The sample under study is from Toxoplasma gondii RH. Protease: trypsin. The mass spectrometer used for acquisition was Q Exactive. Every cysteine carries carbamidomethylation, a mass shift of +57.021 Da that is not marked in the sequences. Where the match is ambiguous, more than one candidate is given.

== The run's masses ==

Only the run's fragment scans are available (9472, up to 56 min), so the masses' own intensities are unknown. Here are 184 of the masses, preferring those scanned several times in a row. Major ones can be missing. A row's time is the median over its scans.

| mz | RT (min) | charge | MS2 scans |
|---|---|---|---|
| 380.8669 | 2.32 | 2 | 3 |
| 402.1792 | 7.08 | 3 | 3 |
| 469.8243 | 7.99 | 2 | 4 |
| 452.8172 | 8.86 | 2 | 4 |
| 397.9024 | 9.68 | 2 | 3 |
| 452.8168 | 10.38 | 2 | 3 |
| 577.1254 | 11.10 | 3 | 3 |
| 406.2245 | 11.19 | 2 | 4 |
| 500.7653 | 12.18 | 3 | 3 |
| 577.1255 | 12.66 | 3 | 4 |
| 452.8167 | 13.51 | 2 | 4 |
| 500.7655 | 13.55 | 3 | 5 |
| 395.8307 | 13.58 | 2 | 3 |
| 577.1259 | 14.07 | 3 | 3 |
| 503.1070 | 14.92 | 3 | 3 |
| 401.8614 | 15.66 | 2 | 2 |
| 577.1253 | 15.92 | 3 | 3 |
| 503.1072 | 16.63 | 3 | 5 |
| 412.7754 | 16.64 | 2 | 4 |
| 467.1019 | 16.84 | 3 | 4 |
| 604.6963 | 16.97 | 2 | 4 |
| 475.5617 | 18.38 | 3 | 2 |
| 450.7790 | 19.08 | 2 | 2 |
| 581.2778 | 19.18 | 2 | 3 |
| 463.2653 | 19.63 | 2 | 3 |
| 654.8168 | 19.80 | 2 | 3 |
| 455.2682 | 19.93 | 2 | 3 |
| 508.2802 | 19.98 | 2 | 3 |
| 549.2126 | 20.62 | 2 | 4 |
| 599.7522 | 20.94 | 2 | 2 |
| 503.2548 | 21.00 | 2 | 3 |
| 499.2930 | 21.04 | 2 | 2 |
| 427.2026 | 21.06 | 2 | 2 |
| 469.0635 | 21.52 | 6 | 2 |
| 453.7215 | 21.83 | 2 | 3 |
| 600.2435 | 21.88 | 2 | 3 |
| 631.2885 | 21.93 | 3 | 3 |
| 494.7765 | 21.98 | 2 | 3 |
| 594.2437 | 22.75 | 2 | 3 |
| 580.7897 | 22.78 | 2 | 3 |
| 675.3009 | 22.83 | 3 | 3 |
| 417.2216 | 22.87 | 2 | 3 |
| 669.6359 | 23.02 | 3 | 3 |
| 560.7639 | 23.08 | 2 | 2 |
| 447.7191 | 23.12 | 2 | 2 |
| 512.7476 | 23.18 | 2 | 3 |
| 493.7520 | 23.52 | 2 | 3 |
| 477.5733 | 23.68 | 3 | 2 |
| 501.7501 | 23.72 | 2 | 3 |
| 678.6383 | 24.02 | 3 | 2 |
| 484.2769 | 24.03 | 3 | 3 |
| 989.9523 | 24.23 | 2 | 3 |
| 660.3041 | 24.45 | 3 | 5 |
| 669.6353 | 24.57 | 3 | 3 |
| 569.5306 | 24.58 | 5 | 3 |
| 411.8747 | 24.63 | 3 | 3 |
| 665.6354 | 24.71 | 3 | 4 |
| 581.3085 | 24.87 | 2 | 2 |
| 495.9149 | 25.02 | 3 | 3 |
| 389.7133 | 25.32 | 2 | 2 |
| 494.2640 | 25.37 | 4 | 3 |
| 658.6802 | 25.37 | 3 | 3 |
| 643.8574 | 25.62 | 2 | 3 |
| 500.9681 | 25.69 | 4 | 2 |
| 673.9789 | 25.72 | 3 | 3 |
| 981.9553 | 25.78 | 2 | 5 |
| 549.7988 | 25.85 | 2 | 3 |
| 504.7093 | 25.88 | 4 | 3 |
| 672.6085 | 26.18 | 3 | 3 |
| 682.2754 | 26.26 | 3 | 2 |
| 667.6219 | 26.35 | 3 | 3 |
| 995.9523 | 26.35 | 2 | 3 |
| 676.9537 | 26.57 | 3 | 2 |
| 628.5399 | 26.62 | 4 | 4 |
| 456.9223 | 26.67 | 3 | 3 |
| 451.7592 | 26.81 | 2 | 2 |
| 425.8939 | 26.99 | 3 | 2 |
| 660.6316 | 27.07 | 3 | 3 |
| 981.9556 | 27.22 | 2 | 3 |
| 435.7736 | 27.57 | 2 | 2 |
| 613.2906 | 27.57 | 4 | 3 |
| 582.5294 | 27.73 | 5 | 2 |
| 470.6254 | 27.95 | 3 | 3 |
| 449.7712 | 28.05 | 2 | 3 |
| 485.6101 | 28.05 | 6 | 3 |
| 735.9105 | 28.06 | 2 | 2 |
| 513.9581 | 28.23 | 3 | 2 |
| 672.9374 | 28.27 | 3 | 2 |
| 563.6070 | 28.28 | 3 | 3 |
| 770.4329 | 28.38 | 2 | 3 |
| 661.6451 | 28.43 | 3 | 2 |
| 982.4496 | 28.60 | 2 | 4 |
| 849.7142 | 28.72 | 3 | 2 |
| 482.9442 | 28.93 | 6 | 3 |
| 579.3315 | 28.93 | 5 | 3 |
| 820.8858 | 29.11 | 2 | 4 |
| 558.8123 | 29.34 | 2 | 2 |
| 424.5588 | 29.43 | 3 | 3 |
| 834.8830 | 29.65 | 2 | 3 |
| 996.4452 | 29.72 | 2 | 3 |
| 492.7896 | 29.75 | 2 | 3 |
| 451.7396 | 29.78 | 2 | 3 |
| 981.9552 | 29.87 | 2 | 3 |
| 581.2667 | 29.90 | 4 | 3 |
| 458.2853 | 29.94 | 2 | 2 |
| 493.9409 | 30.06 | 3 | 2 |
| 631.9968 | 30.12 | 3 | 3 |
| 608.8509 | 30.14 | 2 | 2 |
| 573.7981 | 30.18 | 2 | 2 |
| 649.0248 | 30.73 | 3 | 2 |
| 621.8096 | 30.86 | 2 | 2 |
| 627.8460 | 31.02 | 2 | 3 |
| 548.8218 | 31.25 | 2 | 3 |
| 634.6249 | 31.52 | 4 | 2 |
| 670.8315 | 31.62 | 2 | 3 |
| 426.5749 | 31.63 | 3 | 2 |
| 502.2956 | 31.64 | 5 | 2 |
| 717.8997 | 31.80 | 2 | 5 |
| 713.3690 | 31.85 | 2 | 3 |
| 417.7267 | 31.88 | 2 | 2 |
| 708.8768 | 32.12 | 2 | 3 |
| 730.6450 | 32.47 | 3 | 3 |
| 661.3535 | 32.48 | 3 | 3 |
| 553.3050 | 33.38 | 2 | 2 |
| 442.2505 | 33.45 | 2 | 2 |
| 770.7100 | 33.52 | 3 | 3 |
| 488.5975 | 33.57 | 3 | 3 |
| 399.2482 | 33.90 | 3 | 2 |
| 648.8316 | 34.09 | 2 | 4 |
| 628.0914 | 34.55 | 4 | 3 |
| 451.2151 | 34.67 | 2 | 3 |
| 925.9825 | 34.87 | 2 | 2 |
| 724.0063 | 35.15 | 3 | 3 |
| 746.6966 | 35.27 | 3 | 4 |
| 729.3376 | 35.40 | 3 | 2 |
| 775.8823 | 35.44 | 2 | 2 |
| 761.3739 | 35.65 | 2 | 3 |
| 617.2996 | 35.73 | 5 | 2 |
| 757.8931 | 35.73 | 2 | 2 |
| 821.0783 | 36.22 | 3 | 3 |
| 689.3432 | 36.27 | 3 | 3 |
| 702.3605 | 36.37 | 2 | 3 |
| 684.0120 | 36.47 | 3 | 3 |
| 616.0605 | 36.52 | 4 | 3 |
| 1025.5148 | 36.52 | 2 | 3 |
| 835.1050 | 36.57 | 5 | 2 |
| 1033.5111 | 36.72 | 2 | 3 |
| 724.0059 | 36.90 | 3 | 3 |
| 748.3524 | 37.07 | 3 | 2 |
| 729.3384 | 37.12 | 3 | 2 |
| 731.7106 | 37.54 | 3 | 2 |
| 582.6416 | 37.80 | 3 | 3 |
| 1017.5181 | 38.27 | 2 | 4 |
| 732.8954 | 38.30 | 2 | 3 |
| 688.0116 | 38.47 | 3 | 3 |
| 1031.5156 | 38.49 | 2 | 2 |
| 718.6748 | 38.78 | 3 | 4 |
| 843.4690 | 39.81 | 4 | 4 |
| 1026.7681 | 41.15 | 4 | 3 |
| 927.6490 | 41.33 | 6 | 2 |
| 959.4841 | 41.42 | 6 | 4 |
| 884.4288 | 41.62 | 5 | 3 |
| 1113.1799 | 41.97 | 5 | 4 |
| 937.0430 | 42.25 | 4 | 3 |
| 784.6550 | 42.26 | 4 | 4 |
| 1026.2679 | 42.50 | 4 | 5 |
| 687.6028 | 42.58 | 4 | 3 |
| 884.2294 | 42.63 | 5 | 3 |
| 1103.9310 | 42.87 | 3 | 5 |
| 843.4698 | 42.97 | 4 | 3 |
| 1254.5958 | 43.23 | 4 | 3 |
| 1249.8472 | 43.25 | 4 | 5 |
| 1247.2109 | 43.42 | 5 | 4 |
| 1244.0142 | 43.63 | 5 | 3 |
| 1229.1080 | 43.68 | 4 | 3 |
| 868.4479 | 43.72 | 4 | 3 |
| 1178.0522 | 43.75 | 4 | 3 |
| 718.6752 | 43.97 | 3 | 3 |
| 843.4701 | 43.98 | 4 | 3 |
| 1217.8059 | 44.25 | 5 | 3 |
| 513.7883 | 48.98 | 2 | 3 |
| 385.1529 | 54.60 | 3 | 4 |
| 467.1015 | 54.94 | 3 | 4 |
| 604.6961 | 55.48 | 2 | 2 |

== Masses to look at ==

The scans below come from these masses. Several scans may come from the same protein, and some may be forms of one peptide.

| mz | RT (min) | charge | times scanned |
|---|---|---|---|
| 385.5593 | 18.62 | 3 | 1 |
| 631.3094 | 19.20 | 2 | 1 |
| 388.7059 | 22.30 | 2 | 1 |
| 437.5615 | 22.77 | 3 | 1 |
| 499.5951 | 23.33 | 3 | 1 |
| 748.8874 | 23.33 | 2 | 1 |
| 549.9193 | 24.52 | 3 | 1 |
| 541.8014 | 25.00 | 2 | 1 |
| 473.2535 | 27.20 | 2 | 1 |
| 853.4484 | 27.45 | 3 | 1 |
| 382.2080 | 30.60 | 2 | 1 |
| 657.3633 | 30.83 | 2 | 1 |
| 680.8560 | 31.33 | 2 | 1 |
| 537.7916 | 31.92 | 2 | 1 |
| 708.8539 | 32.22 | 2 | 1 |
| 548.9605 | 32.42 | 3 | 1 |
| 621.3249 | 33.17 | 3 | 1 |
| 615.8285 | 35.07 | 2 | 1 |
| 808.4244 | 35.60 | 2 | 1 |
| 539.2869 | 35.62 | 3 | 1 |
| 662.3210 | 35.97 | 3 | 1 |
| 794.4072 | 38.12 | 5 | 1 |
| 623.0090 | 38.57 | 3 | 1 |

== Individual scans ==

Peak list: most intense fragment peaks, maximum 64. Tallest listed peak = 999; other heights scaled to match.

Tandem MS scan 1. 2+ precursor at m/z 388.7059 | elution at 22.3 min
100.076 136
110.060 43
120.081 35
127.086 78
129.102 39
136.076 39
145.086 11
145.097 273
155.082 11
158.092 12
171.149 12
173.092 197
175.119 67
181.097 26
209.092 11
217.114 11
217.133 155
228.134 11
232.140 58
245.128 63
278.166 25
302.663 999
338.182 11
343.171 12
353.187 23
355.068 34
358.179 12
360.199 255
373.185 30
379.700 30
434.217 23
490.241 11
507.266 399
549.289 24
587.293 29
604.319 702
Proposed peptide: ATPFQGR
Reliability: 0.99
Annotated peaks:
100.076 136 ?
110.060 43 ?
120.081 35 imm. F
127.086 78 ?
129.102 39 ?
136.076 39 ?
145.086 11 ?
145.097 273 a2
155.082 11 b2-H2O
158.092 12 y1-NH3
171.149 12 ?
173.092 197 b2
175.119 67 y1
181.097 26 ?
209.092 11 ?
217.114 11 ?
217.133 155 int PF-CO
228.134 11 ?
232.140 58 y2
245.128 63 int PF
278.166 25 ?
302.663 999 y5²⁺
338.182 11 ?
343.171 12 y3-NH3
353.187 23 y6²⁺
355.068 34 ?
358.179 12 ?
360.199 255 y3
373.185 30 int PFQ
379.700 30 precursor-H2O²⁺
434.217 23 ?
490.241 11 y4-NH3
507.266 399 y4
549.289 24 ?
587.293 29 y5-NH3
604.319 702 y5

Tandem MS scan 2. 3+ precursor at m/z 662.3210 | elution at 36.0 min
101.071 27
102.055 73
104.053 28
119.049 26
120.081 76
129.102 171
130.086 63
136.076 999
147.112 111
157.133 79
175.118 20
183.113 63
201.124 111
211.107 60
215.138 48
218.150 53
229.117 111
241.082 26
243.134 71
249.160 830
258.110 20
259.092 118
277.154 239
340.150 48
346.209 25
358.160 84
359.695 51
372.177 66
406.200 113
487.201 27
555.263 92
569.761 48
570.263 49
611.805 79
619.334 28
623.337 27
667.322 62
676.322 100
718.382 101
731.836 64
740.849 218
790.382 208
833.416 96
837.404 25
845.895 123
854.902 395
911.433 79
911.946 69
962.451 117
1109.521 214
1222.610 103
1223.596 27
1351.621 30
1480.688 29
Proposed peptide: YLEVEELFEDSREGAAK
Reliability: 0.99
Annotated peaks:
101.071 27 ?
102.055 73 imm. E
104.053 28 ?
119.049 26 ?
120.081 76 imm. F
129.102 171 y1-H2O
130.086 63 y1-NH3
136.076 999 imm. Y
147.112 111 y1
157.133 79 ?
175.118 20 ?
183.113 63 ?
201.124 111 y2-NH3
211.107 60 int EV-H2O
215.138 48 int LE-CO
218.150 53 y2
229.117 111 int EV
241.082 26 int EE-H2O
243.134 71 int LE
249.160 830 a2
258.110 20 int EGA
259.092 118 int EE
277.154 239 b2
340.150 48 int EVE-H2O
346.209 25 y4
358.160 84 int EVE
359.695 51 y7²⁺
372.177 66 int EEL
406.200 113 b3
487.201 27 int EVEE
555.263 92 y10²⁺
569.761 48 ?
570.263 49 ?
611.805 79 y11²⁺
619.334 28 ?
623.337 27 ?
667.322 62 y12-H2O²⁺
676.322 100 y12²⁺
718.382 101 y7
731.836 64 y13-H2O²⁺
740.849 218 y13²⁺
790.382 208 y14²⁺
833.416 96 y8
837.404 25 ?
845.895 123 y15-H2O²⁺
854.902 395 y15²⁺
911.433 79 ?
911.946 69 ?
962.451 117 y9
1109.521 214 y10
1222.610 103 y11
1223.596 27 ?
1351.621 30 ?
1480.688 29 y13

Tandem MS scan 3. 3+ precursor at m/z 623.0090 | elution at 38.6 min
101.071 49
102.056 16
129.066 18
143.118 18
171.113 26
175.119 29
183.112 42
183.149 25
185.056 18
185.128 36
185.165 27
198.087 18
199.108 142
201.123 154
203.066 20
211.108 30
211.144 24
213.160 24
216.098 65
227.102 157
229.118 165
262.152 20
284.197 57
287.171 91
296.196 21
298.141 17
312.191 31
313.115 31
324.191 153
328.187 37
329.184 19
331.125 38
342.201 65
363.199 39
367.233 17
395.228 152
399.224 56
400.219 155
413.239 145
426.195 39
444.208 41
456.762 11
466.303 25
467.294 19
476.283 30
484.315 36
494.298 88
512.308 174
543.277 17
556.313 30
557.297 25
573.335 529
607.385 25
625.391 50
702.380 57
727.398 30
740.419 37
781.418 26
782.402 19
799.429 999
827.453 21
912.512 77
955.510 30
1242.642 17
Proposed peptide: EVLAVIDSQLPEPLTSR
Reliability: 0.99
Annotated peaks:
101.071 49 imm. Q
102.056 16 a1
129.066 18 ?
143.118 18 int AV-CO
171.113 26 int AV
175.119 29 y1
183.112 42 ?
183.149 25 int LP-CO
185.056 18 int DS-H2O
185.128 36 int LA
185.165 27 int VL-CO
198.087 18 int SQ-H2O
199.108 142 int PE-CO
201.123 154 a2
203.066 20 int DS
211.108 30 b2-H2O
211.144 24 int LP
213.160 24 int VL
216.098 65 int SQ
227.102 157 int PE
229.118 165 b2
262.152 20 y2
284.197 57 int VLA
287.171 91 y5²⁺
296.196 21 ?
298.141 17 ?
312.191 31 int PLT
313.115 31 int DSQ-H2O
324.191 153 b3-H2O
328.187 37 int VID
329.184 19 int SQL
331.125 38 int DSQ
342.201 65 b3
363.199 39 y3
367.233 17 ?
395.228 152 b4-H2O
399.224 56 int AVID
400.219 155 y7²⁺
413.239 145 b4
426.195 39 ?
444.208 41 int IDSQ
456.762 11 y8²⁺
466.303 25 ?
467.294 19 ?
476.283 30 y4
484.315 36 a5
494.298 88 b5-H2O
512.308 174 b5
543.277 17 ?
556.313 30 y5-NH3
557.297 25 ?
573.335 529 y5
607.385 25 b6-H2O
625.391 50 b6
702.380 57 y6
727.398 30 ?
740.419 37 b7
781.418 26 y7-H2O
782.402 19 y7-NH3
799.429 999 y7
827.453 21 b8
912.512 77 y8
955.510 30 b9
1242.642 17 y11

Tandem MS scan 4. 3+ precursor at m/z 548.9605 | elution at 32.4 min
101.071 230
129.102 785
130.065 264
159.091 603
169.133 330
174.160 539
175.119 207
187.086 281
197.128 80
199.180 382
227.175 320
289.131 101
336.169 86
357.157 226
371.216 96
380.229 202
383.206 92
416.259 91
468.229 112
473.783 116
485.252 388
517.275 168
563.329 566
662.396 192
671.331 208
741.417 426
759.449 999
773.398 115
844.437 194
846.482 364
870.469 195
Proposed peptide: KCPVWQSPVFLQR
Reliability: 0.99
Annotated peaks:
101.071 230 imm. Q
129.102 785 ?
130.065 264 ?
159.091 603 imm. W
169.133 330 int PV-CO
174.160 539 ?
175.119 207 y1
187.086 281 ?
197.128 80 int PV
199.180 382 ?
227.175 320 ?
289.131 101 b2
336.169 86 b5²⁺
357.157 226 int CPV
371.216 96 ?
380.229 202 y6²⁺
383.206 92 int PVW
416.259 91 y3
468.229 112 b4-NH3
473.783 116 ?
485.252 388 b4
517.275 168 ?
563.329 566 y4
662.396 192 y5
671.331 208 b5
741.417 426 ?
759.449 999 y6
773.398 115 ?
844.437 194 ?
846.482 364 y7
870.469 195 ?

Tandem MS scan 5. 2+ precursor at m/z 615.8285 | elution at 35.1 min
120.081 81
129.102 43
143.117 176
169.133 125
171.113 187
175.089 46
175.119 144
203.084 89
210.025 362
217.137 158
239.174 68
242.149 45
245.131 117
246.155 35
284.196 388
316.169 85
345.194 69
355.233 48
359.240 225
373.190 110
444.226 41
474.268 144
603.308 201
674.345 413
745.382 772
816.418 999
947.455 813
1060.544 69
Proposed peptide: GLIMAAAEDIAR
Reliability: 0.99
Annotated peaks:
120.081 81 ?
129.102 43 ?
143.117 176 a2
169.133 125 ?
171.113 187 b2
175.089 46 int MA-CO
175.119 144 y1
203.084 89 int MA
210.025 362 ?
217.137 158 int IM-CO
239.174 68 ?
242.149 45 ?
245.131 117 int IM
246.155 35 y2
284.196 388 b3
316.169 85 int IMA
345.194 69 ?
355.233 48 ?
359.240 225 y3
373.190 110 y7²⁺
444.226 41 ?
474.268 144 y4
603.308 201 y5
674.345 413 y6
745.382 772 y7
816.418 999 y8
947.455 813 y9
1060.544 69 y10

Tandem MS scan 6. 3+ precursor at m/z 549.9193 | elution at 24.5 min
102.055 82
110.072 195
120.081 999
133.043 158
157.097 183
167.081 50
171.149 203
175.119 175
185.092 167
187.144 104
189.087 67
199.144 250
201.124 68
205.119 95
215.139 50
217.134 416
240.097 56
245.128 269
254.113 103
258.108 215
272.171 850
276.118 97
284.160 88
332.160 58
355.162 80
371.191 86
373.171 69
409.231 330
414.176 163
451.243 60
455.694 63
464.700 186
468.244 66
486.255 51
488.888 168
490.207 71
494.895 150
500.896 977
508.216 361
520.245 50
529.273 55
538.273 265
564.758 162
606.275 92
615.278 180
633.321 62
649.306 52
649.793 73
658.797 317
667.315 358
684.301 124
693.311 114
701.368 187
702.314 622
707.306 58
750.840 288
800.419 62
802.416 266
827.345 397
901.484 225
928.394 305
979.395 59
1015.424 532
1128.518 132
Proposed peptide: FPSSTLSTCEEHPR
Reliability: 0.99
Annotated peaks:
102.055 82 imm. E
110.072 195 imm. H
120.081 999 imm. F
133.043 158 imm. C(cam)
157.097 183 int PS-CO
167.081 50 int PS-H2O
171.149 203 ?
175.119 175 y1
185.092 167 int PS
187.144 104 int TL-CO
189.087 67 int ST
199.144 250 ?
201.124 68 int LS
205.119 95 y3²⁺
215.139 50 int TL
217.134 416 a2
240.097 56 ?
245.128 269 b2
254.113 103 ?
258.108 215 int SST-H2O
272.171 850 y2
276.118 97 int SST
284.160 88 ?
332.160 58 b3
355.162 80 ?
371.191 86 ?
373.171 69 int PSST
409.231 330 y3
414.176 163 y6²⁺
451.243 60 ?
455.694 63 y7-H2O²⁺
464.700 186 y7²⁺
468.244 66 ?
486.255 51 int PSSTL
488.888 168 ?
490.207 71 ?
494.895 150 ?
500.896 977 y13³⁺
508.216 361 y8²⁺
520.245 50 b5
529.273 55 ?
538.273 265 y4
564.758 162 y9²⁺
606.275 92 y10-H2O²⁺
615.278 180 y10²⁺
633.321 62 b6
649.306 52 y5-H2O
649.793 73 y11-H2O²⁺
658.797 317 y11²⁺
667.315 358 y5
684.301 124 ?
693.311 114 y12-H2O²⁺
701.368 187 ?
702.314 622 y12²⁺
707.306 58 ?
750.840 288 y13²⁺
800.419 62 ?
802.416 266 ?
827.345 397 y6
901.484 225 ?
928.394 305 y7
979.395 59 ?
1015.424 532 y8
1128.518 132 y9

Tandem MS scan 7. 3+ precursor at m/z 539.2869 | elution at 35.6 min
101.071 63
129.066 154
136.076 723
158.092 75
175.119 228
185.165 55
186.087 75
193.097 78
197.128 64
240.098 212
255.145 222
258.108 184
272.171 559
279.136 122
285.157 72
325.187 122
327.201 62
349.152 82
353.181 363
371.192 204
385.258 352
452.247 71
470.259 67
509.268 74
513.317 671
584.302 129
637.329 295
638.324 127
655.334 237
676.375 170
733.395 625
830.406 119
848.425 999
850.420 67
Proposed peptide: EQLVNALDGYQIPR
Reliability: 0.99
Annotated peaks:
101.071 63 imm. Q
129.066 154 ?
136.076 723 imm. Y
158.092 75 y1-NH3
175.119 228 y1
185.165 55 ?
186.087 75 int NA
193.097 78 ?
197.128 64 ?
240.098 212 b2-H2O
255.145 222 y2-NH3
258.108 184 b2
272.171 559 y2
279.136 122 ?
285.157 72 int VNA
325.187 122 ?
327.201 62 int LVN
349.152 82 int GYQ
353.181 363 b3-H2O
371.192 204 b3
385.258 352 y3
452.247 71 b4-H2O
470.259 67 b4
509.268 74 ?
513.317 671 y4
584.302 129 b5
637.329 295 b6-H2O
638.324 127 b6-NH3
655.334 237 b6
676.375 170 y5
733.395 625 y6
830.406 119 y7-H2O
848.425 999 y7
850.420 67 ?

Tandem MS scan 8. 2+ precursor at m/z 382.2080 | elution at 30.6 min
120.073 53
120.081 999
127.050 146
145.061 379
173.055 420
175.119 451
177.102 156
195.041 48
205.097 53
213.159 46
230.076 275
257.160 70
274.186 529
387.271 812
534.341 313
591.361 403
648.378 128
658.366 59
Proposed peptide: DGGFLVR
Reliability: 0.99
Annotated peaks:
120.073 53 ?
120.081 999 imm. F
127.050 146 ?
145.061 379 a2
173.055 420 b2
175.119 451 y1
177.102 156 int GF-CO
195.041 48 ?
205.097 53 int GF
213.159 46 int LV
230.076 275 b3
257.160 70 y2-NH3
274.186 529 y2
387.271 812 y3
534.341 313 y4
591.361 403 y5
648.378 128 y6
658.366 59 ?

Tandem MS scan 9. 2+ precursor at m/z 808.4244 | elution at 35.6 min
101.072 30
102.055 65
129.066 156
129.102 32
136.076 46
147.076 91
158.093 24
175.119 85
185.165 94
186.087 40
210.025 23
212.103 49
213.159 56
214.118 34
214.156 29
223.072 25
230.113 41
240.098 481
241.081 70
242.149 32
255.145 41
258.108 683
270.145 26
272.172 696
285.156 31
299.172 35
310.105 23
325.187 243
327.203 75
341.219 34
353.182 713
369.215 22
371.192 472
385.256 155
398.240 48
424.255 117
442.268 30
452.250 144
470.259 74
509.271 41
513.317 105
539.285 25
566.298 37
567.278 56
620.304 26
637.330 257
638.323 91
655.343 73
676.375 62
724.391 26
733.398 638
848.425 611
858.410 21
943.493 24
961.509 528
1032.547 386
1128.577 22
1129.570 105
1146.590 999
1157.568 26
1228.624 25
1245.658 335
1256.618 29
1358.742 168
Same neutral mass as scan 7, at another charge and at about the same time. Recurring here: scan 7's b6, y1, y2, y3, y4, y5, y6 and y7.
Proposed peptide: EQLVNALDGYQIPR
Reliability: 0.99
Annotated peaks:
101.072 30 imm. Q
102.055 65 a1
129.066 156 ?
129.102 32 ?
136.076 46 imm. Y
147.076 91 ?
158.093 24 y1-NH3
175.119 85 y1
185.165 94 int LV-CO
186.087 40 int NA
210.025 23 ?
212.103 49 ?
213.159 56 int LV
214.118 34 int VN
214.156 29 int QL-CO
223.072 25 ?
230.113 41 a2
240.098 481 b2-H2O
241.081 70 b2-NH3
242.149 32 int QL
255.145 41 y2-NH3
258.108 683 b2
270.145 26 ?
272.172 696 y2
285.156 31 int VNA
299.172 35 int NAL
310.105 23 ?
325.187 243 ?
327.203 75 int LVN
341.219 34 int QLV
353.182 713 b3-H2O
369.215 22 ?
371.192 472 b3
385.256 155 y3
398.240 48 int LVNA
424.255 117 ?
442.268 30 a4
452.250 144 b4-H2O
470.259 74 b4
509.271 41 ?
513.317 105 y4
539.285 25 ?
566.298 37 b5-H2O
567.278 56 b5-NH3
620.304 26 ?
637.330 257 b6-H2O
638.323 91 ?
655.343 73 b6
676.375 62 y5
724.391 26 ?
733.398 638 y6
848.425 611 y7
858.410 21 ?
943.493 24 y8-H2O
961.509 528 y8
1032.547 386 y9
1128.577 22 y10-H2O
1129.570 105 y10-NH3
1146.590 999 y10
1157.568 26 ?
1228.624 25 y11-NH3
1245.658 335 y11
1256.618 29 ?
1358.742 168 y12

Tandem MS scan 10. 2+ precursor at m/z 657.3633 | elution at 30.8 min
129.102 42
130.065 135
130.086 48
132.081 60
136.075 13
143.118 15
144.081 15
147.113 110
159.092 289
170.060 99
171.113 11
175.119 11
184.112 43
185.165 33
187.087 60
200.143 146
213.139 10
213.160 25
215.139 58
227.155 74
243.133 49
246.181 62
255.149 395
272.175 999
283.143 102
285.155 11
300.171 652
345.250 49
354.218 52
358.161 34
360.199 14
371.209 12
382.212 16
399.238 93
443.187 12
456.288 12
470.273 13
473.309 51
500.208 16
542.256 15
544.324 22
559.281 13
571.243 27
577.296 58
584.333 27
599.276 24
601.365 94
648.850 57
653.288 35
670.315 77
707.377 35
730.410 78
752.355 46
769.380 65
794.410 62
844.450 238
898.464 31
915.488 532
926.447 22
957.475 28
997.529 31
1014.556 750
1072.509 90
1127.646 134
Proposed peptide: WLVANEQQVVK
Reliability: 0.99
Annotated peaks:
129.102 42 y1-H2O
130.065 135 ?
130.086 48 y1-NH3
132.081 60 ?
136.075 13 ?
143.118 15 int VA-CO
144.081 15 ?
147.113 110 y1
159.092 289 imm. W
170.060 99 ?
171.113 11 int VA
175.119 11 ?
184.112 43 ?
185.165 33 int LV-CO
187.087 60 ?
200.143 146 ?
213.139 10 ?
213.160 25 int LV
215.139 58 ?
227.155 74 ?
243.133 49 ?
246.181 62 y2
255.149 395 ?
272.175 999 a2
283.143 102 ?
285.155 11 int VAN
300.171 652 b2
345.250 49 y3
354.218 52 ?
358.161 34 ?
360.199 14 ?
371.209 12 ?
382.212 16 ?
399.238 93 b3
443.187 12 int ANEQ
456.288 12 ?
470.273 13 b4
473.309 51 y4
500.208 16 int NEQQ
542.256 15 ?
544.324 22 ?
559.281 13 ?
571.243 27 ?
577.296 58 ?
584.333 27 ?
599.276 24 ?
601.365 94 y5
648.850 57 precursor-NH3²⁺
653.288 35 ?
670.315 77 ?
707.377 35 ?
730.410 78 y6
752.355 46 ?
769.380 65 ?
794.410 62 ?
844.450 238 y7
898.464 31 y8-NH3
915.488 532 y8
926.447 22 ?
957.475 28 ?
997.529 31 y9-NH3
1014.556 750 y9
1072.509 90 ?
1127.646 134 y10
Looks chimeric with: LEDYSYALGQR, charge 2, m/z 657.82; its peaks: y1 175.12, b2 243.13, b3 358.16, y3 360.20, y7 794.41, y8 957.48, y9 1072.51

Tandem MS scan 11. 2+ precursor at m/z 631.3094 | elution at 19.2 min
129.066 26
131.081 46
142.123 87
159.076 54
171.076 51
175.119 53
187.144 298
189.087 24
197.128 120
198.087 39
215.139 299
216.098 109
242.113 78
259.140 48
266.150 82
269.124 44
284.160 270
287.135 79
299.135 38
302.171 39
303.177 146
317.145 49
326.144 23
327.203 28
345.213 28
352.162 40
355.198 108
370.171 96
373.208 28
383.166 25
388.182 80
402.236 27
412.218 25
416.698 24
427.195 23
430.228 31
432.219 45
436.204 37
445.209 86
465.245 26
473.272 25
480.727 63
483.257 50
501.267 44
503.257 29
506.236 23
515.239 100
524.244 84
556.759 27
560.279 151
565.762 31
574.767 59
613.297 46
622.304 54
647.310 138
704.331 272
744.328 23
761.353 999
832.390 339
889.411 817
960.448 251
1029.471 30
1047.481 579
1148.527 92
Proposed peptide: ITSAGAGGSGAEQR
Reliability: 0.99
Annotated peaks:
129.066 26 int AG
131.081 46 int SA-CO
142.123 87 ?
159.076 54 int SA
171.076 51 int TS-H2O
175.119 53 y1
187.144 298 a2
189.087 24 int TS
197.128 120 b2-H2O
198.087 39 int SAG-H2O
215.139 299 b2
216.098 109 int SAG
242.113 78 ?
259.140 48 ?
266.150 82 ?
269.124 44 ?
284.160 270 b3-H2O
287.135 79 int SAGA
299.135 38 ?
302.171 39 b3
303.177 146 y2
317.145 49 int TSAG
326.144 23 ?
327.203 28 ?
345.213 28 a4
352.162 40 ?
355.198 108 b4-H2O
370.171 96 ?
373.208 28 b4
383.166 25 ?
388.182 80 ?
402.236 27 a5
412.218 25 b5-H2O
416.698 24 y9²⁺
427.195 23 ?
430.228 31 b5
432.219 45 y3
436.204 37 y10-H2O²⁺
445.209 86 y10²⁺
465.245 26 ?
473.272 25 a6
480.727 63 y11²⁺
483.257 50 b6-H2O
501.267 44 b6
503.257 29 y4
506.236 23 ?
515.239 100 y12-H2O²⁺
524.244 84 y12²⁺
556.759 27 ?
560.279 151 y5
565.762 31 y13-H2O²⁺
574.767 59 y13²⁺
613.297 46 ?
622.304 54 precursor-H2O²⁺
647.310 138 y6
704.331 272 y7
744.328 23 y8-NH3
761.353 999 y8
832.390 339 y9
889.411 817 y10
960.448 251 y11
1029.471 30 y12-H2O
1047.481 579 y12
1148.527 92 y13

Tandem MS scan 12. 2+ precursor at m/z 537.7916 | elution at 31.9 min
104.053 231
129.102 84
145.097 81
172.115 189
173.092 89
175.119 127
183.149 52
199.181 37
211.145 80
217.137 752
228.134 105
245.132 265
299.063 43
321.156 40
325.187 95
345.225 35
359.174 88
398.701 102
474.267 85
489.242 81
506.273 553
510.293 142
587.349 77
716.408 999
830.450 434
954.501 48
Proposed peptide: MLNPLPAYR
Reliability: 0.98
Annotated peaks:
104.053 231 imm. M
129.102 84 ?
145.097 81 ?
172.115 189 ?
173.092 89 ?
175.119 127 y1
183.149 52 int PL-CO
199.181 37 ?
211.145 80 int PL
217.137 752 a2
228.134 105 int LN
245.132 265 b2
299.063 43 ?
321.156 40 y2-NH3
325.187 95 int LNP
345.225 35 ?
359.174 88 b3
398.701 102 ?
474.267 85 ?
489.242 81 y4-NH3
506.273 553 y4
510.293 142 ?
587.349 77 ?
716.408 999 y6
830.450 434 y7
954.501 48 ?

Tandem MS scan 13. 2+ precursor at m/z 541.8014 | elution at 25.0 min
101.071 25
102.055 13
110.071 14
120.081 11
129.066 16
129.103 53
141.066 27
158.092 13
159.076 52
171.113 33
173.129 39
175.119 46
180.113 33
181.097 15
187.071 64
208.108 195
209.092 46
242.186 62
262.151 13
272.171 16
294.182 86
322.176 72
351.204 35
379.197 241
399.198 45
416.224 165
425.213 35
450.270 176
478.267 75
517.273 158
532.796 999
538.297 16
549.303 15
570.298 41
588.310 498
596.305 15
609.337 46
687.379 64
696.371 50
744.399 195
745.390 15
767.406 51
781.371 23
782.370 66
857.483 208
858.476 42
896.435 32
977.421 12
Proposed peptide: QPLGVATPSGR
Reliability: 0.99
Annotated peaks:
101.071 25 a1
102.055 13 ?
110.071 14 ?
120.081 11 ?
129.066 16 ?
129.103 53 ?
141.066 27 ?
158.092 13 y1-NH3
159.076 52 ?
171.113 33 int LG
173.129 39 ?
175.119 46 y1
180.113 33 ?
181.097 15 ?
187.071 64 ?
208.108 195 b2-H2O
209.092 46 b2-NH3
242.186 62 ?
262.151 13 ?
272.171 16 ?
294.182 86 ?
322.176 72 b3-NH3
351.204 35 ?
379.197 241 b4-NH3
399.198 45 y4-NH3
416.224 165 y4
425.213 35 ?
450.270 176 ?
478.267 75 b5-NH3
517.273 158 y5
532.796 999 precursor-H2O²⁺
538.297 16 ?
549.303 15 b6-NH3
570.298 41 y6-H2O
588.310 498 y6
596.305 15 ?
609.337 46 ?
687.379 64 y7
696.371 50 ?
744.399 195 y8
745.390 15 ?
767.406 51 ?
781.371 23 ?
782.370 66 ?
857.483 208 y9
858.476 42 ?
896.435 32 ?
977.421 12 ?

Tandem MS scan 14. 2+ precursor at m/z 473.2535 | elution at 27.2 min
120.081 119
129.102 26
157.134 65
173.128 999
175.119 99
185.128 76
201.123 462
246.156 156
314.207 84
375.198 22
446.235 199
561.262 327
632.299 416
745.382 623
Proposed peptide: SILADAEAR
Reliability: 0.99
Annotated peaks:
120.081 119 ?
129.102 26 ?
157.134 65 int LA-CO
173.128 999 a2
175.119 99 y1
185.128 76 int LA
201.123 462 b2
246.156 156 y2
314.207 84 b3
375.198 22 y3
446.235 199 y4
561.262 327 y5
632.299 416 y6
745.382 623 y7

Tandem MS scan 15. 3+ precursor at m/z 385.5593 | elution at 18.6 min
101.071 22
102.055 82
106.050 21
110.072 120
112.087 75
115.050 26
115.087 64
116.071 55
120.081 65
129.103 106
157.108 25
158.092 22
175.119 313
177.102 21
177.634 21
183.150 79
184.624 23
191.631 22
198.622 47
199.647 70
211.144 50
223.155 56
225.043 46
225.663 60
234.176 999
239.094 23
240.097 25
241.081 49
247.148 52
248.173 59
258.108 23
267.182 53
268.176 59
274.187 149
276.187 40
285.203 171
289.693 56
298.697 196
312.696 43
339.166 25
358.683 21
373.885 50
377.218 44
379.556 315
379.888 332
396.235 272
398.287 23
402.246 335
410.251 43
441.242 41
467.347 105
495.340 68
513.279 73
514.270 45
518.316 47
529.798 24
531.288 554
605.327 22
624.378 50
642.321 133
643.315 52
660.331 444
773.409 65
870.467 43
Proposed peptide: RKPLEEQVR
Reliability: 0.99
Annotated peaks:
101.071 22 imm. Q
102.055 82 imm. E
106.050 21 ?
110.072 120 ?
112.087 75 imm. R-NH3
115.050 26 ?
115.087 64 ?
116.071 55 ?
120.081 65 ?
129.103 106 ?
157.108 25 y1-H2O
158.092 22 y1-NH3
175.119 313 y1
177.102 21 ?
177.634 21 ?
183.150 79 int PL-CO
184.624 23 ?
191.631 22 b3²⁺
198.622 47 ?
199.647 70 ?
211.144 50 int PL
223.155 56 ?
225.043 46 ?
225.663 60 ?
234.176 999 ?
239.094 23 ?
240.097 25 int EQ-H2O
241.081 49 ?
247.148 52 ?
248.173 59 b4²⁺
258.108 23 int EQ
267.182 53 ?
268.176 59 b2-NH3
274.187 149 y2
276.187 40 ?
285.203 171 b2
289.693 56 ?
298.697 196 ?
312.696 43 b5²⁺
339.166 25 ?
358.683 21 ?
373.885 50 ?
377.218 44 b6²⁺
379.556 315 precursor-H2O³⁺
379.888 332 precursor-H2O³⁺+i
396.235 272 ?
398.287 23 ?
402.246 335 y3
410.251 43 ?
441.242 41 b7²⁺
467.347 105 a4
495.340 68 b4
513.279 73 y4-H2O
514.270 45 ?
518.316 47 ?
529.798 24 ?
531.288 554 y4
605.327 22 ?
624.378 50 b5
642.321 133 y5-H2O
643.315 52 ?
660.331 444 y5
773.409 65 y6
870.467 43 y7

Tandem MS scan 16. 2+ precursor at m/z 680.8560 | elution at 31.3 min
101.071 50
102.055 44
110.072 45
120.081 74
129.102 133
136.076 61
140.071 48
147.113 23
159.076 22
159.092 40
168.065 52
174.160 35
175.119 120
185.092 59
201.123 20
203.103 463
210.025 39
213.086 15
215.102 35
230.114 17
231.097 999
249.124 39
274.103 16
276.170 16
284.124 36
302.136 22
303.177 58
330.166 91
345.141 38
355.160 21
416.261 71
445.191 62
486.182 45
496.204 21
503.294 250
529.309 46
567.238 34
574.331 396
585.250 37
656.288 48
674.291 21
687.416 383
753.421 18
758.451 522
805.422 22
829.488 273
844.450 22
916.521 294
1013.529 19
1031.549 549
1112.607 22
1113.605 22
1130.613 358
Proposed peptide: TEVDSAALASLQR
Reliability: 0.99
Annotated peaks:
101.071 50 imm. Q
102.055 44 imm. E
110.072 45 ?
120.081 74 ?
129.102 133 ?
136.076 61 ?
140.071 48 ?
147.113 23 ?
159.076 22 int SA
159.092 40 ?
168.065 52 ?
174.160 35 ?
175.119 120 y1
185.092 59 ?
201.123 20 int SL
203.103 463 a2
210.025 39 ?
213.086 15 b2-H2O
215.102 35 int VD
230.114 17 int SAA
231.097 999 b2
249.124 39 ?
274.103 16 int DSA
276.170 16 ?
284.124 36 int VDS-H2O
302.136 22 int VDS
303.177 58 y2
330.166 91 b3
345.141 38 int DSAA
355.160 21 ?
416.261 71 y3
445.191 62 b4
486.182 45 ?
496.204 21 ?
503.294 250 y4
529.309 46 ?
567.238 34 ?
574.331 396 y5
585.250 37 b6-H2O
656.288 48 b7-H2O
674.291 21 ?
687.416 383 y6
753.421 18 ?
758.451 522 y7
805.422 22 ?
829.488 273 y8
844.450 22 ?
916.521 294 y9
1013.529 19 y10-H2O
1031.549 549 y10
1112.607 22 y11-H2O
1113.605 22 y11-H2O+i
1130.613 358 y11

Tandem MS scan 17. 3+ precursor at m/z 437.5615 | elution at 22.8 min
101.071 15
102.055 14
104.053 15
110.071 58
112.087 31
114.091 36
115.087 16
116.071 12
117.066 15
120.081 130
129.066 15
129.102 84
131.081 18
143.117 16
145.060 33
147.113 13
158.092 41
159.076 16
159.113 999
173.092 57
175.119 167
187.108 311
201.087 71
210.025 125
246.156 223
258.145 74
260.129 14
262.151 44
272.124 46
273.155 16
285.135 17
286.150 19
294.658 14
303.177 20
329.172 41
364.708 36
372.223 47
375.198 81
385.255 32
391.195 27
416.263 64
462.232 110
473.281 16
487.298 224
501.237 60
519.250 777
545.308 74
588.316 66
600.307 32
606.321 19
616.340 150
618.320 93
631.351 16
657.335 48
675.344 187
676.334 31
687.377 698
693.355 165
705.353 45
Proposed peptide: KSVGFSSVGSEAR
Reliability: 0.99
Annotated peaks:
101.071 15 ?
102.055 14 imm. E
104.053 15 ?
110.071 58 ?
112.087 31 imm. R-NH3
114.091 36 ?
115.087 16 ?
116.071 12 ?
117.066 15 ?
120.081 130 imm. F
129.066 15 ?
129.102 84 ?
131.081 18 ?
143.117 16 ?
145.060 33 ?
147.113 13 ?
158.092 41 y1-NH3
159.076 16 ?
159.113 999 ?
173.092 57 ?
175.119 167 y1
187.108 311 ?
201.087 71 ?
210.025 125 ?
246.156 223 y2
258.145 74 ?
260.129 14 y5²⁺
262.151 44 ?
272.124 46 ?
273.155 16 ?
285.135 17 ?
286.150 19 ?
294.658 14 b6-H2O²⁺
303.177 20 ?
329.172 41 ?
364.708 36 ?
372.223 47 b4
375.198 81 y3
385.255 32 ?
391.195 27 int SVGF
416.263 64 ?
462.232 110 y4
473.281 16 ?
487.298 224 ?
501.237 60 y5-H2O
519.250 777 y5
545.308 74 ?
588.316 66 b6-H2O
600.307 32 y6-H2O
606.321 19 b6
616.340 150 ?
618.320 93 y6
631.351 16 ?
657.335 48 ?
675.344 187 b7-H2O
676.334 31 b7-NH3
687.377 698 ?
693.355 165 b7
705.353 45 y7

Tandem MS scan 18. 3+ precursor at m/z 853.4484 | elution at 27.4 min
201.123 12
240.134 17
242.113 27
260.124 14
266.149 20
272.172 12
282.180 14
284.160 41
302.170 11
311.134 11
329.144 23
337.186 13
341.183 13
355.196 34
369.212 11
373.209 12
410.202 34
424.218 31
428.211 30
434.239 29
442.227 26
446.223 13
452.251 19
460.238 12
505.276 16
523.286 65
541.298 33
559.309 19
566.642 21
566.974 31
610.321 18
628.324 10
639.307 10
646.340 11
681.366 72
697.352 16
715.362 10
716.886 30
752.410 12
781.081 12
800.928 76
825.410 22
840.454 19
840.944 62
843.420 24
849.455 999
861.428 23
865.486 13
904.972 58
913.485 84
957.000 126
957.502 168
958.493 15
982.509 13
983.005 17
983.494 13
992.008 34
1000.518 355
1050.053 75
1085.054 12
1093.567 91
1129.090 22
Proposed peptide: LSTASVSSQPPAAPNERPQSPALPR
Reliability: 0.99
Annotated peaks:
201.123 12 b2
240.134 17 int PAA
242.113 27 int STA-H2O
260.124 14 int STA
266.149 20 int PPA
272.172 12 y2
282.180 14 int PAL
284.160 41 b3-H2O
302.170 11 b3
311.134 11 ?
329.144 23 ?
337.186 13 int PPAA
341.183 13 ?
355.196 34 b4-H2O
369.212 11 int SPAL
373.209 12 b4
410.202 34 int SQPP
424.218 31 ?
428.211 30 ?
434.239 29 int PPAAP
442.227 26 b5-H2O
446.223 13 ?
452.251 19 ?
460.238 12 b5
505.276 16 ?
523.286 65 ?
541.298 33 b6-H2O
559.309 19 b6
566.642 21 ?
566.974 31 ?
610.321 18 ?
628.324 10 b7-H2O
639.307 10 ?
646.340 11 b7
681.366 72 y12²⁺
697.352 16 ?
715.362 10 b8-H2O
716.886 30 y13²⁺
752.410 12 y14²⁺
781.081 12 ?
800.928 76 y15²⁺
825.410 22 ?
840.454 19 y16-H2O²⁺
840.944 62 y16-NH3²⁺
843.420 24 b9-H2O
849.455 999 y16²⁺
861.428 23 b9
865.486 13 y8
904.972 58 y17-NH3²⁺
913.485 84 y17²⁺
957.000 126 y18²⁺
957.502 168 y18²⁺+i
958.493 15 b10
982.509 13 ?
983.005 17 ?
983.494 13 ?
992.008 34 y19-NH3²⁺
1000.518 355 y19²⁺
1050.053 75 y20²⁺
1085.054 12 y21-NH3²⁺
1093.567 91 y21²⁺
1129.090 22 y22²⁺

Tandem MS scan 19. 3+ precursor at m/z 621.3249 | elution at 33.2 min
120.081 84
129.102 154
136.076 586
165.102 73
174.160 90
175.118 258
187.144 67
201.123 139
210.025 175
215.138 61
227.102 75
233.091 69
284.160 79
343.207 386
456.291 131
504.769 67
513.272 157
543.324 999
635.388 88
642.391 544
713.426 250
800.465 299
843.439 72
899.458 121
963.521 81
Proposed peptide: LSTLGGGSPEYSAVSLPAR
Reliability: 0.99
Annotated peaks:
120.081 84 ?
129.102 154 ?
136.076 586 imm. Y
165.102 73 ?
174.160 90 ?
175.118 258 y1
187.144 67 int TL-CO
201.123 139 b2
210.025 175 ?
215.138 61 int TL
227.102 75 int PE
233.091 69 ?
284.160 79 b3-H2O
343.207 386 y3
456.291 131 y4
504.769 67 ?
513.272 157 ?
543.324 999 y5
635.388 88 ?
642.391 544 y6
713.426 250 y7
800.465 299 y8
843.439 72 ?
899.458 121 ?
963.521 81 y9

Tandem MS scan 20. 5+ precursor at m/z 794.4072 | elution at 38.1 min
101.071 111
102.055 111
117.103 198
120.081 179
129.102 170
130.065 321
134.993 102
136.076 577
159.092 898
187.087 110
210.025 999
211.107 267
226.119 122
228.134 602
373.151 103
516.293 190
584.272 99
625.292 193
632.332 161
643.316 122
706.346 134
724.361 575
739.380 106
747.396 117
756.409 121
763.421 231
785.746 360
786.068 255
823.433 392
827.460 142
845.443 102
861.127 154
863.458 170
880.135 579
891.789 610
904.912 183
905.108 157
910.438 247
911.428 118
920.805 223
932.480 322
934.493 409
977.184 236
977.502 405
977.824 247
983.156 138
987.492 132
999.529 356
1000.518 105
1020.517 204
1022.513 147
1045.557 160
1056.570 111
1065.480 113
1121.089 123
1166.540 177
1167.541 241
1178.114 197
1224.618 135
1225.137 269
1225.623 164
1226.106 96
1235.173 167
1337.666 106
Proposed peptide: IHTSGEVWEGAYGLLDELSQEKPAGAALLSSSRPSPSK
Reliability: 0.90
Annotated peaks:
101.071 111 imm. Q
102.055 111 imm. E
117.103 198 ?
120.081 179 ?
129.102 170 y1-H2O
130.065 321 ?
134.993 102 ?
136.076 577 imm. Y
159.092 898 imm. W
187.087 110 ?
210.025 999 ?
211.107 267 ?
226.119 122 int PAG
228.134 602 ?
373.151 103 int WEG
516.293 190 ?
584.272 99 b11²⁺
625.292 193 b6
632.332 161 ?
643.316 122 ?
706.346 134 b7-H2O
724.361 575 b7
739.380 106 ?
747.396 117 y22³⁺
756.409 121 ?
763.421 231 y16²⁺
785.746 360 y23³⁺
786.068 255 ?
823.433 392 y24³⁺
827.460 142 y17²⁺
845.443 102 y8
861.127 154 y25³⁺
863.458 170 ?
880.135 579 y26³⁺
891.789 610 ?
904.912 183 ?
905.108 157 ?
910.438 247 b8
911.428 118 ?
920.805 223 ?
932.480 322 y9
934.493 409 y27³⁺
977.184 236 y29³⁺
977.502 405 ?
977.824 247 ?
983.156 138 ?
987.492 132 ?
999.529 356 y20²⁺
1000.518 105 ?
1020.517 204 ?
1022.513 147 ?
1045.557 160 y10
1056.570 111 ?
1065.480 113 ?
1121.089 123 ?
1166.540 177 ?
1167.541 241 b11
1178.114 197 y23²⁺
1224.618 135 ?
1225.137 269 ?
1225.623 164 ?
1226.106 96 ?
1235.173 167 ?
1337.666 106 ?

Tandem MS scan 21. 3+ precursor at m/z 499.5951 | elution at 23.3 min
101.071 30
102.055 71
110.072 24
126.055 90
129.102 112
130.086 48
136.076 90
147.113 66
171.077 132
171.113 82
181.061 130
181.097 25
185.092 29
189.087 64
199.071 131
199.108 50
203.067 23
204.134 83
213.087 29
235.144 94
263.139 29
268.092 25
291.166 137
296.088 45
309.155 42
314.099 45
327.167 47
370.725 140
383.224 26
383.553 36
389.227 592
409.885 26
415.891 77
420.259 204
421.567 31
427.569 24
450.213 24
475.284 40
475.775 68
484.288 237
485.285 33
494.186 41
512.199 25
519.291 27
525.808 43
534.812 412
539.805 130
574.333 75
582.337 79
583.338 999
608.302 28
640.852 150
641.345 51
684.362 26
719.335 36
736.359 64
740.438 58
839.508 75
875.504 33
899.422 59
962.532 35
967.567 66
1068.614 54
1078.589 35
Proposed peptide: ESDPTQVRPPVSGK
Reliability: 0.99
Annotated peaks:
101.071 30 imm. Q
102.055 71 a1
110.072 24 ?
126.055 90 ?
129.102 112 y1-H2O
130.086 48 y1-NH3
136.076 90 ?
147.113 66 y1
171.077 132 ?
171.113 82 int PT-CO
181.061 130 ?
181.097 25 int PT-H2O
185.092 29 int DP-CO
189.087 64 a2
199.071 131 b2-H2O
199.108 50 int PT
203.067 23 int SD
204.134 83 y2
213.087 29 int DP
235.144 94 y5-H2O²⁺
263.139 29 ?
268.092 25 ?
291.166 137 y3
296.088 45 ?
309.155 42 int PTQ-H2O
314.099 45 b3-H2O
327.167 47 int PTQ
370.725 140 y7²⁺
383.224 26 ?
383.553 36 ?
389.227 592 y11³⁺
409.885 26 ?
415.891 77 ?
420.259 204 y8²⁺
421.567 31 ?
427.569 24 y12³⁺
450.213 24 ?
475.284 40 y9-H2O²⁺
475.775 68 y9-NH3²⁺
484.288 237 y9²⁺
485.285 33 int TQVR
494.186 41 ?
512.199 25 b5-H2O
519.291 27 ?
525.808 43 y10-H2O²⁺
534.812 412 y10²⁺
539.805 130 ?
574.333 75 y11-H2O²⁺
582.337 79 int PTQVR
583.338 999 y11²⁺
608.302 28 ?
640.852 150 y12²⁺
641.345 51 ?
684.362 26 y13²⁺
719.335 36 ?
736.359 64 ?
740.438 58 y7
839.508 75 y8
875.504 33 ?
899.422 59 ?
962.532 35 ?
967.567 66 y9
1068.614 54 y10
1078.589 35 ?

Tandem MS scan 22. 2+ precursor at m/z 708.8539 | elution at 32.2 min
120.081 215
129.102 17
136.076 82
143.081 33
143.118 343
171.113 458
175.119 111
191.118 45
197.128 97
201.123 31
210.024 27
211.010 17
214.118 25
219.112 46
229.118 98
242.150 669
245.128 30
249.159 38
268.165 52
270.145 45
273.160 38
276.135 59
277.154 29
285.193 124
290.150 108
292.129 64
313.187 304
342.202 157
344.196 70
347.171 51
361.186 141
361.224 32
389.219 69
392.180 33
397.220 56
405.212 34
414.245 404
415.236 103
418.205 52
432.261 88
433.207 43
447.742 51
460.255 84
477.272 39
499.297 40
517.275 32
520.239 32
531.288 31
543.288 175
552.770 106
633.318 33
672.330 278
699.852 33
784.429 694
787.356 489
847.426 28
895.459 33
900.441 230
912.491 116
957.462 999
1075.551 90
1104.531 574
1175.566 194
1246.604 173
Proposed peptide: AVAAFGLDEEPAAR
Reliability: 0.90
Annotated peaks:
120.081 215 imm. F
129.102 17 ?
136.076 82 ?
143.081 33 int AA
143.118 343 a2
171.113 458 b2
175.119 111 y1
191.118 45 int AF-CO
197.128 97 ?
201.123 31 int LD-CO
210.024 27 ?
211.010 17 ?
214.118 25 ?
219.112 46 int AF
229.118 98 int LD
242.150 669 b3
245.128 30 ?
249.159 38 ?
268.165 52 ?
270.145 45 ?
273.160 38 ?
276.135 59 int AFG
277.154 29 ?
285.193 124 a4
290.150 108 int AAF
292.129 64 ?
313.187 304 b4
342.202 157 ?
344.196 70 ?
347.171 51 int AAFG
361.186 141 ?
361.224 32 ?
389.219 69 int VAAF
392.180 33 ?
397.220 56 y4-NH3
405.212 34 ?
414.245 404 y4
415.236 103 ?
418.205 52 ?
432.261 88 a5
433.207 43 int FGLD
447.742 51 ?
460.255 84 b5
477.272 39 ?
499.297 40 ?
517.275 32 b6
520.239 32 ?
531.288 31 ?
543.288 175 y5
552.770 106 y10²⁺
633.318 33 ?
672.330 278 y6
699.852 33 precursor-H2O²⁺
784.429 694 ?
787.356 489 y7
847.426 28 ?
895.459 33 ?
900.441 230 y8
912.491 116 ?
957.462 999 y9
1075.551 90 ?
1104.531 574 y10
1175.566 194 y11
1246.604 173 y12

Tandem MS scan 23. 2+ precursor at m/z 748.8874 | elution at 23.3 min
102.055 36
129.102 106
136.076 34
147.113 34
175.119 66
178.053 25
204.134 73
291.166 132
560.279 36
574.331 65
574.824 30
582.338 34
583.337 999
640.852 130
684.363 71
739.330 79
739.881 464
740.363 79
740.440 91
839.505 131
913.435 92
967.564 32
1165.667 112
Same neutral mass as scan 21, at another charge and at about the same time. Shared peaks include that scan's y2, y3, y7, y8, y9, y11²⁺, y12²⁺ and y13²⁺.
Proposed peptide: ESDPTQVRPPVSGK
Reliability: 0.99
Annotated peaks:
102.055 36 a1
129.102 106 y1-H2O
136.076 34 ?
147.113 34 y1
175.119 66 ?
178.053 25 ?
204.134 73 y2
291.166 132 y3
560.279 36 ?
574.331 65 y11-H2O²⁺
574.824 30 y11-NH3²⁺
582.338 34 int PTQVR
583.337 999 y11²⁺
640.852 130 y12²⁺
684.363 71 y13²⁺
739.330 79 b7-H2O
739.881 464 precursor-H2O²⁺
740.363 79 ?
740.440 91 y7
839.505 131 y8
913.435 92 b8
967.564 32 y9
1165.667 112 y11

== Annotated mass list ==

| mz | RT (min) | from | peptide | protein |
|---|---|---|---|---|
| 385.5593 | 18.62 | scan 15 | RKPLEEQVR | Acetyl-coA carboxylase ACC2 (A0A7J6JU05) |
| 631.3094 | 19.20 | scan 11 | ITSAGAGGSGAEQR | Acetyl-coA carboxylase ACC2 (A0A7J6JU05) |
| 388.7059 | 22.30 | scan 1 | ATPFQGR | Acetyl-coA carboxylase ACC2 (A0A7J6JU05) |
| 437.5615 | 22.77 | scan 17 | KSVGFSSVGSEAR | Acetyl-coA carboxylase ACC2 (A0A7J6JU05) |
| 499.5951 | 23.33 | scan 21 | ESDPTQVRPPVSGK | Acetyl-coA carboxylase ACC2 (A0A7J6JU05) |
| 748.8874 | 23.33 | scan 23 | ESDPTQVRPPVSGK | Acetyl-coA carboxylase ACC2 (A0A7J6JU05) |
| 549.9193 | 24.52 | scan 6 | FPSSTLSTCEEHPR | Acetyl-coA carboxylase ACC2 (A0A7J6JU05) |
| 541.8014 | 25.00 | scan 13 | QPLGVATPSGR | Acetyl-coA carboxylase ACC2 (A0A7J6JU05) |
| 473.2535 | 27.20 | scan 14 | SILADAEAR | Acetyl-coA carboxylase ACC2 (A0A7J6JU05) |
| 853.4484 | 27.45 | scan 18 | LSTASVSSQPPAAPNERPQSPALPR | Acetyl-coA carboxylase ACC2 (A0A7J6JU05) |
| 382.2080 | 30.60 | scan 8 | DGGFLVR | Acetyl-coA carboxylase ACC2 (A0A7J6JU05) |
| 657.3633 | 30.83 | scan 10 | WLVANEQQVVK | Acetyl-coA carboxylase ACC2 (A0A7J6JU05) |
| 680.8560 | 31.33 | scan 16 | TEVDSAALASLQR | Acetyl-coA carboxylase ACC2 (A0A7J6JU05) |
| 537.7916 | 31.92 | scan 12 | MLNPLPAYR | Acetyl-coA carboxylase ACC2 (A0A7J6JU05) |
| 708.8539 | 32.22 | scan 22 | AVAAFGLDEEPAAR | Acetyl-coA carboxylase ACC2 (A0A7J6JU05) |
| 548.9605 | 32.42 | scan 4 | KCPVWQSPVFLQR | Acetyl-coA carboxylase ACC2 (A0A7J6JU05) |
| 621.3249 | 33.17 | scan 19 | LSTLGGGSPEYSAVSLPAR | Acetyl-coA carboxylase ACC2 (A0A7J6JU05) |
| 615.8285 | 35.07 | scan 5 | GLIMAAAEDIAR | Acetyl-coA carboxylase ACC2 (A0A7J6JU05) |
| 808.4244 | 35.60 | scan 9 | EQLVNALDGYQIPR | Acetyl-coA carboxylase ACC2 (A0A7J6JU05) |
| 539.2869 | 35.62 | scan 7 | EQLVNALDGYQIPR | Acetyl-coA carboxylase ACC2 (A0A7J6JU05) |
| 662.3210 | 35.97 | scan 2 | YLEVEELFEDSREGAAK | Acetyl-coA carboxylase ACC2 (A0A7J6JU05) |
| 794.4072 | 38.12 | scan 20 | IHTSGEVWEGAYGLLDELSQEKPAGAALLSSSRPSPSK | Acetyl-coA carboxylase ACC2 (A0A7J6JU05) |
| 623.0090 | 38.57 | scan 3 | EVLAVIDSQLPEPLTSR | Acetyl-coA carboxylase ACC2 (A0A7J6JU05) |

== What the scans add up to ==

- Scans 1, 2, 3, 4, 5, 6, 7, 8, 9, 10, 11, 12, 13, 14, 15, 16, 17, 18, 19, 20, 21, 22 and 23: 21 peptides of Acetyl-coA carboxylase ACC2 (TGRH88_058840, A0A7J6JU05). These scans cover residues 778-798, 831-844, 848-858, 912-932, 952-960, 964-977, 1003-1019, 1022-1069, 1229-1240, 1245-1261, 1268-1280, 1301-1313, 1335-1353, 1361-1369, 1506-1516, 1588-1625 and 1746-1758 of its 3400 residues.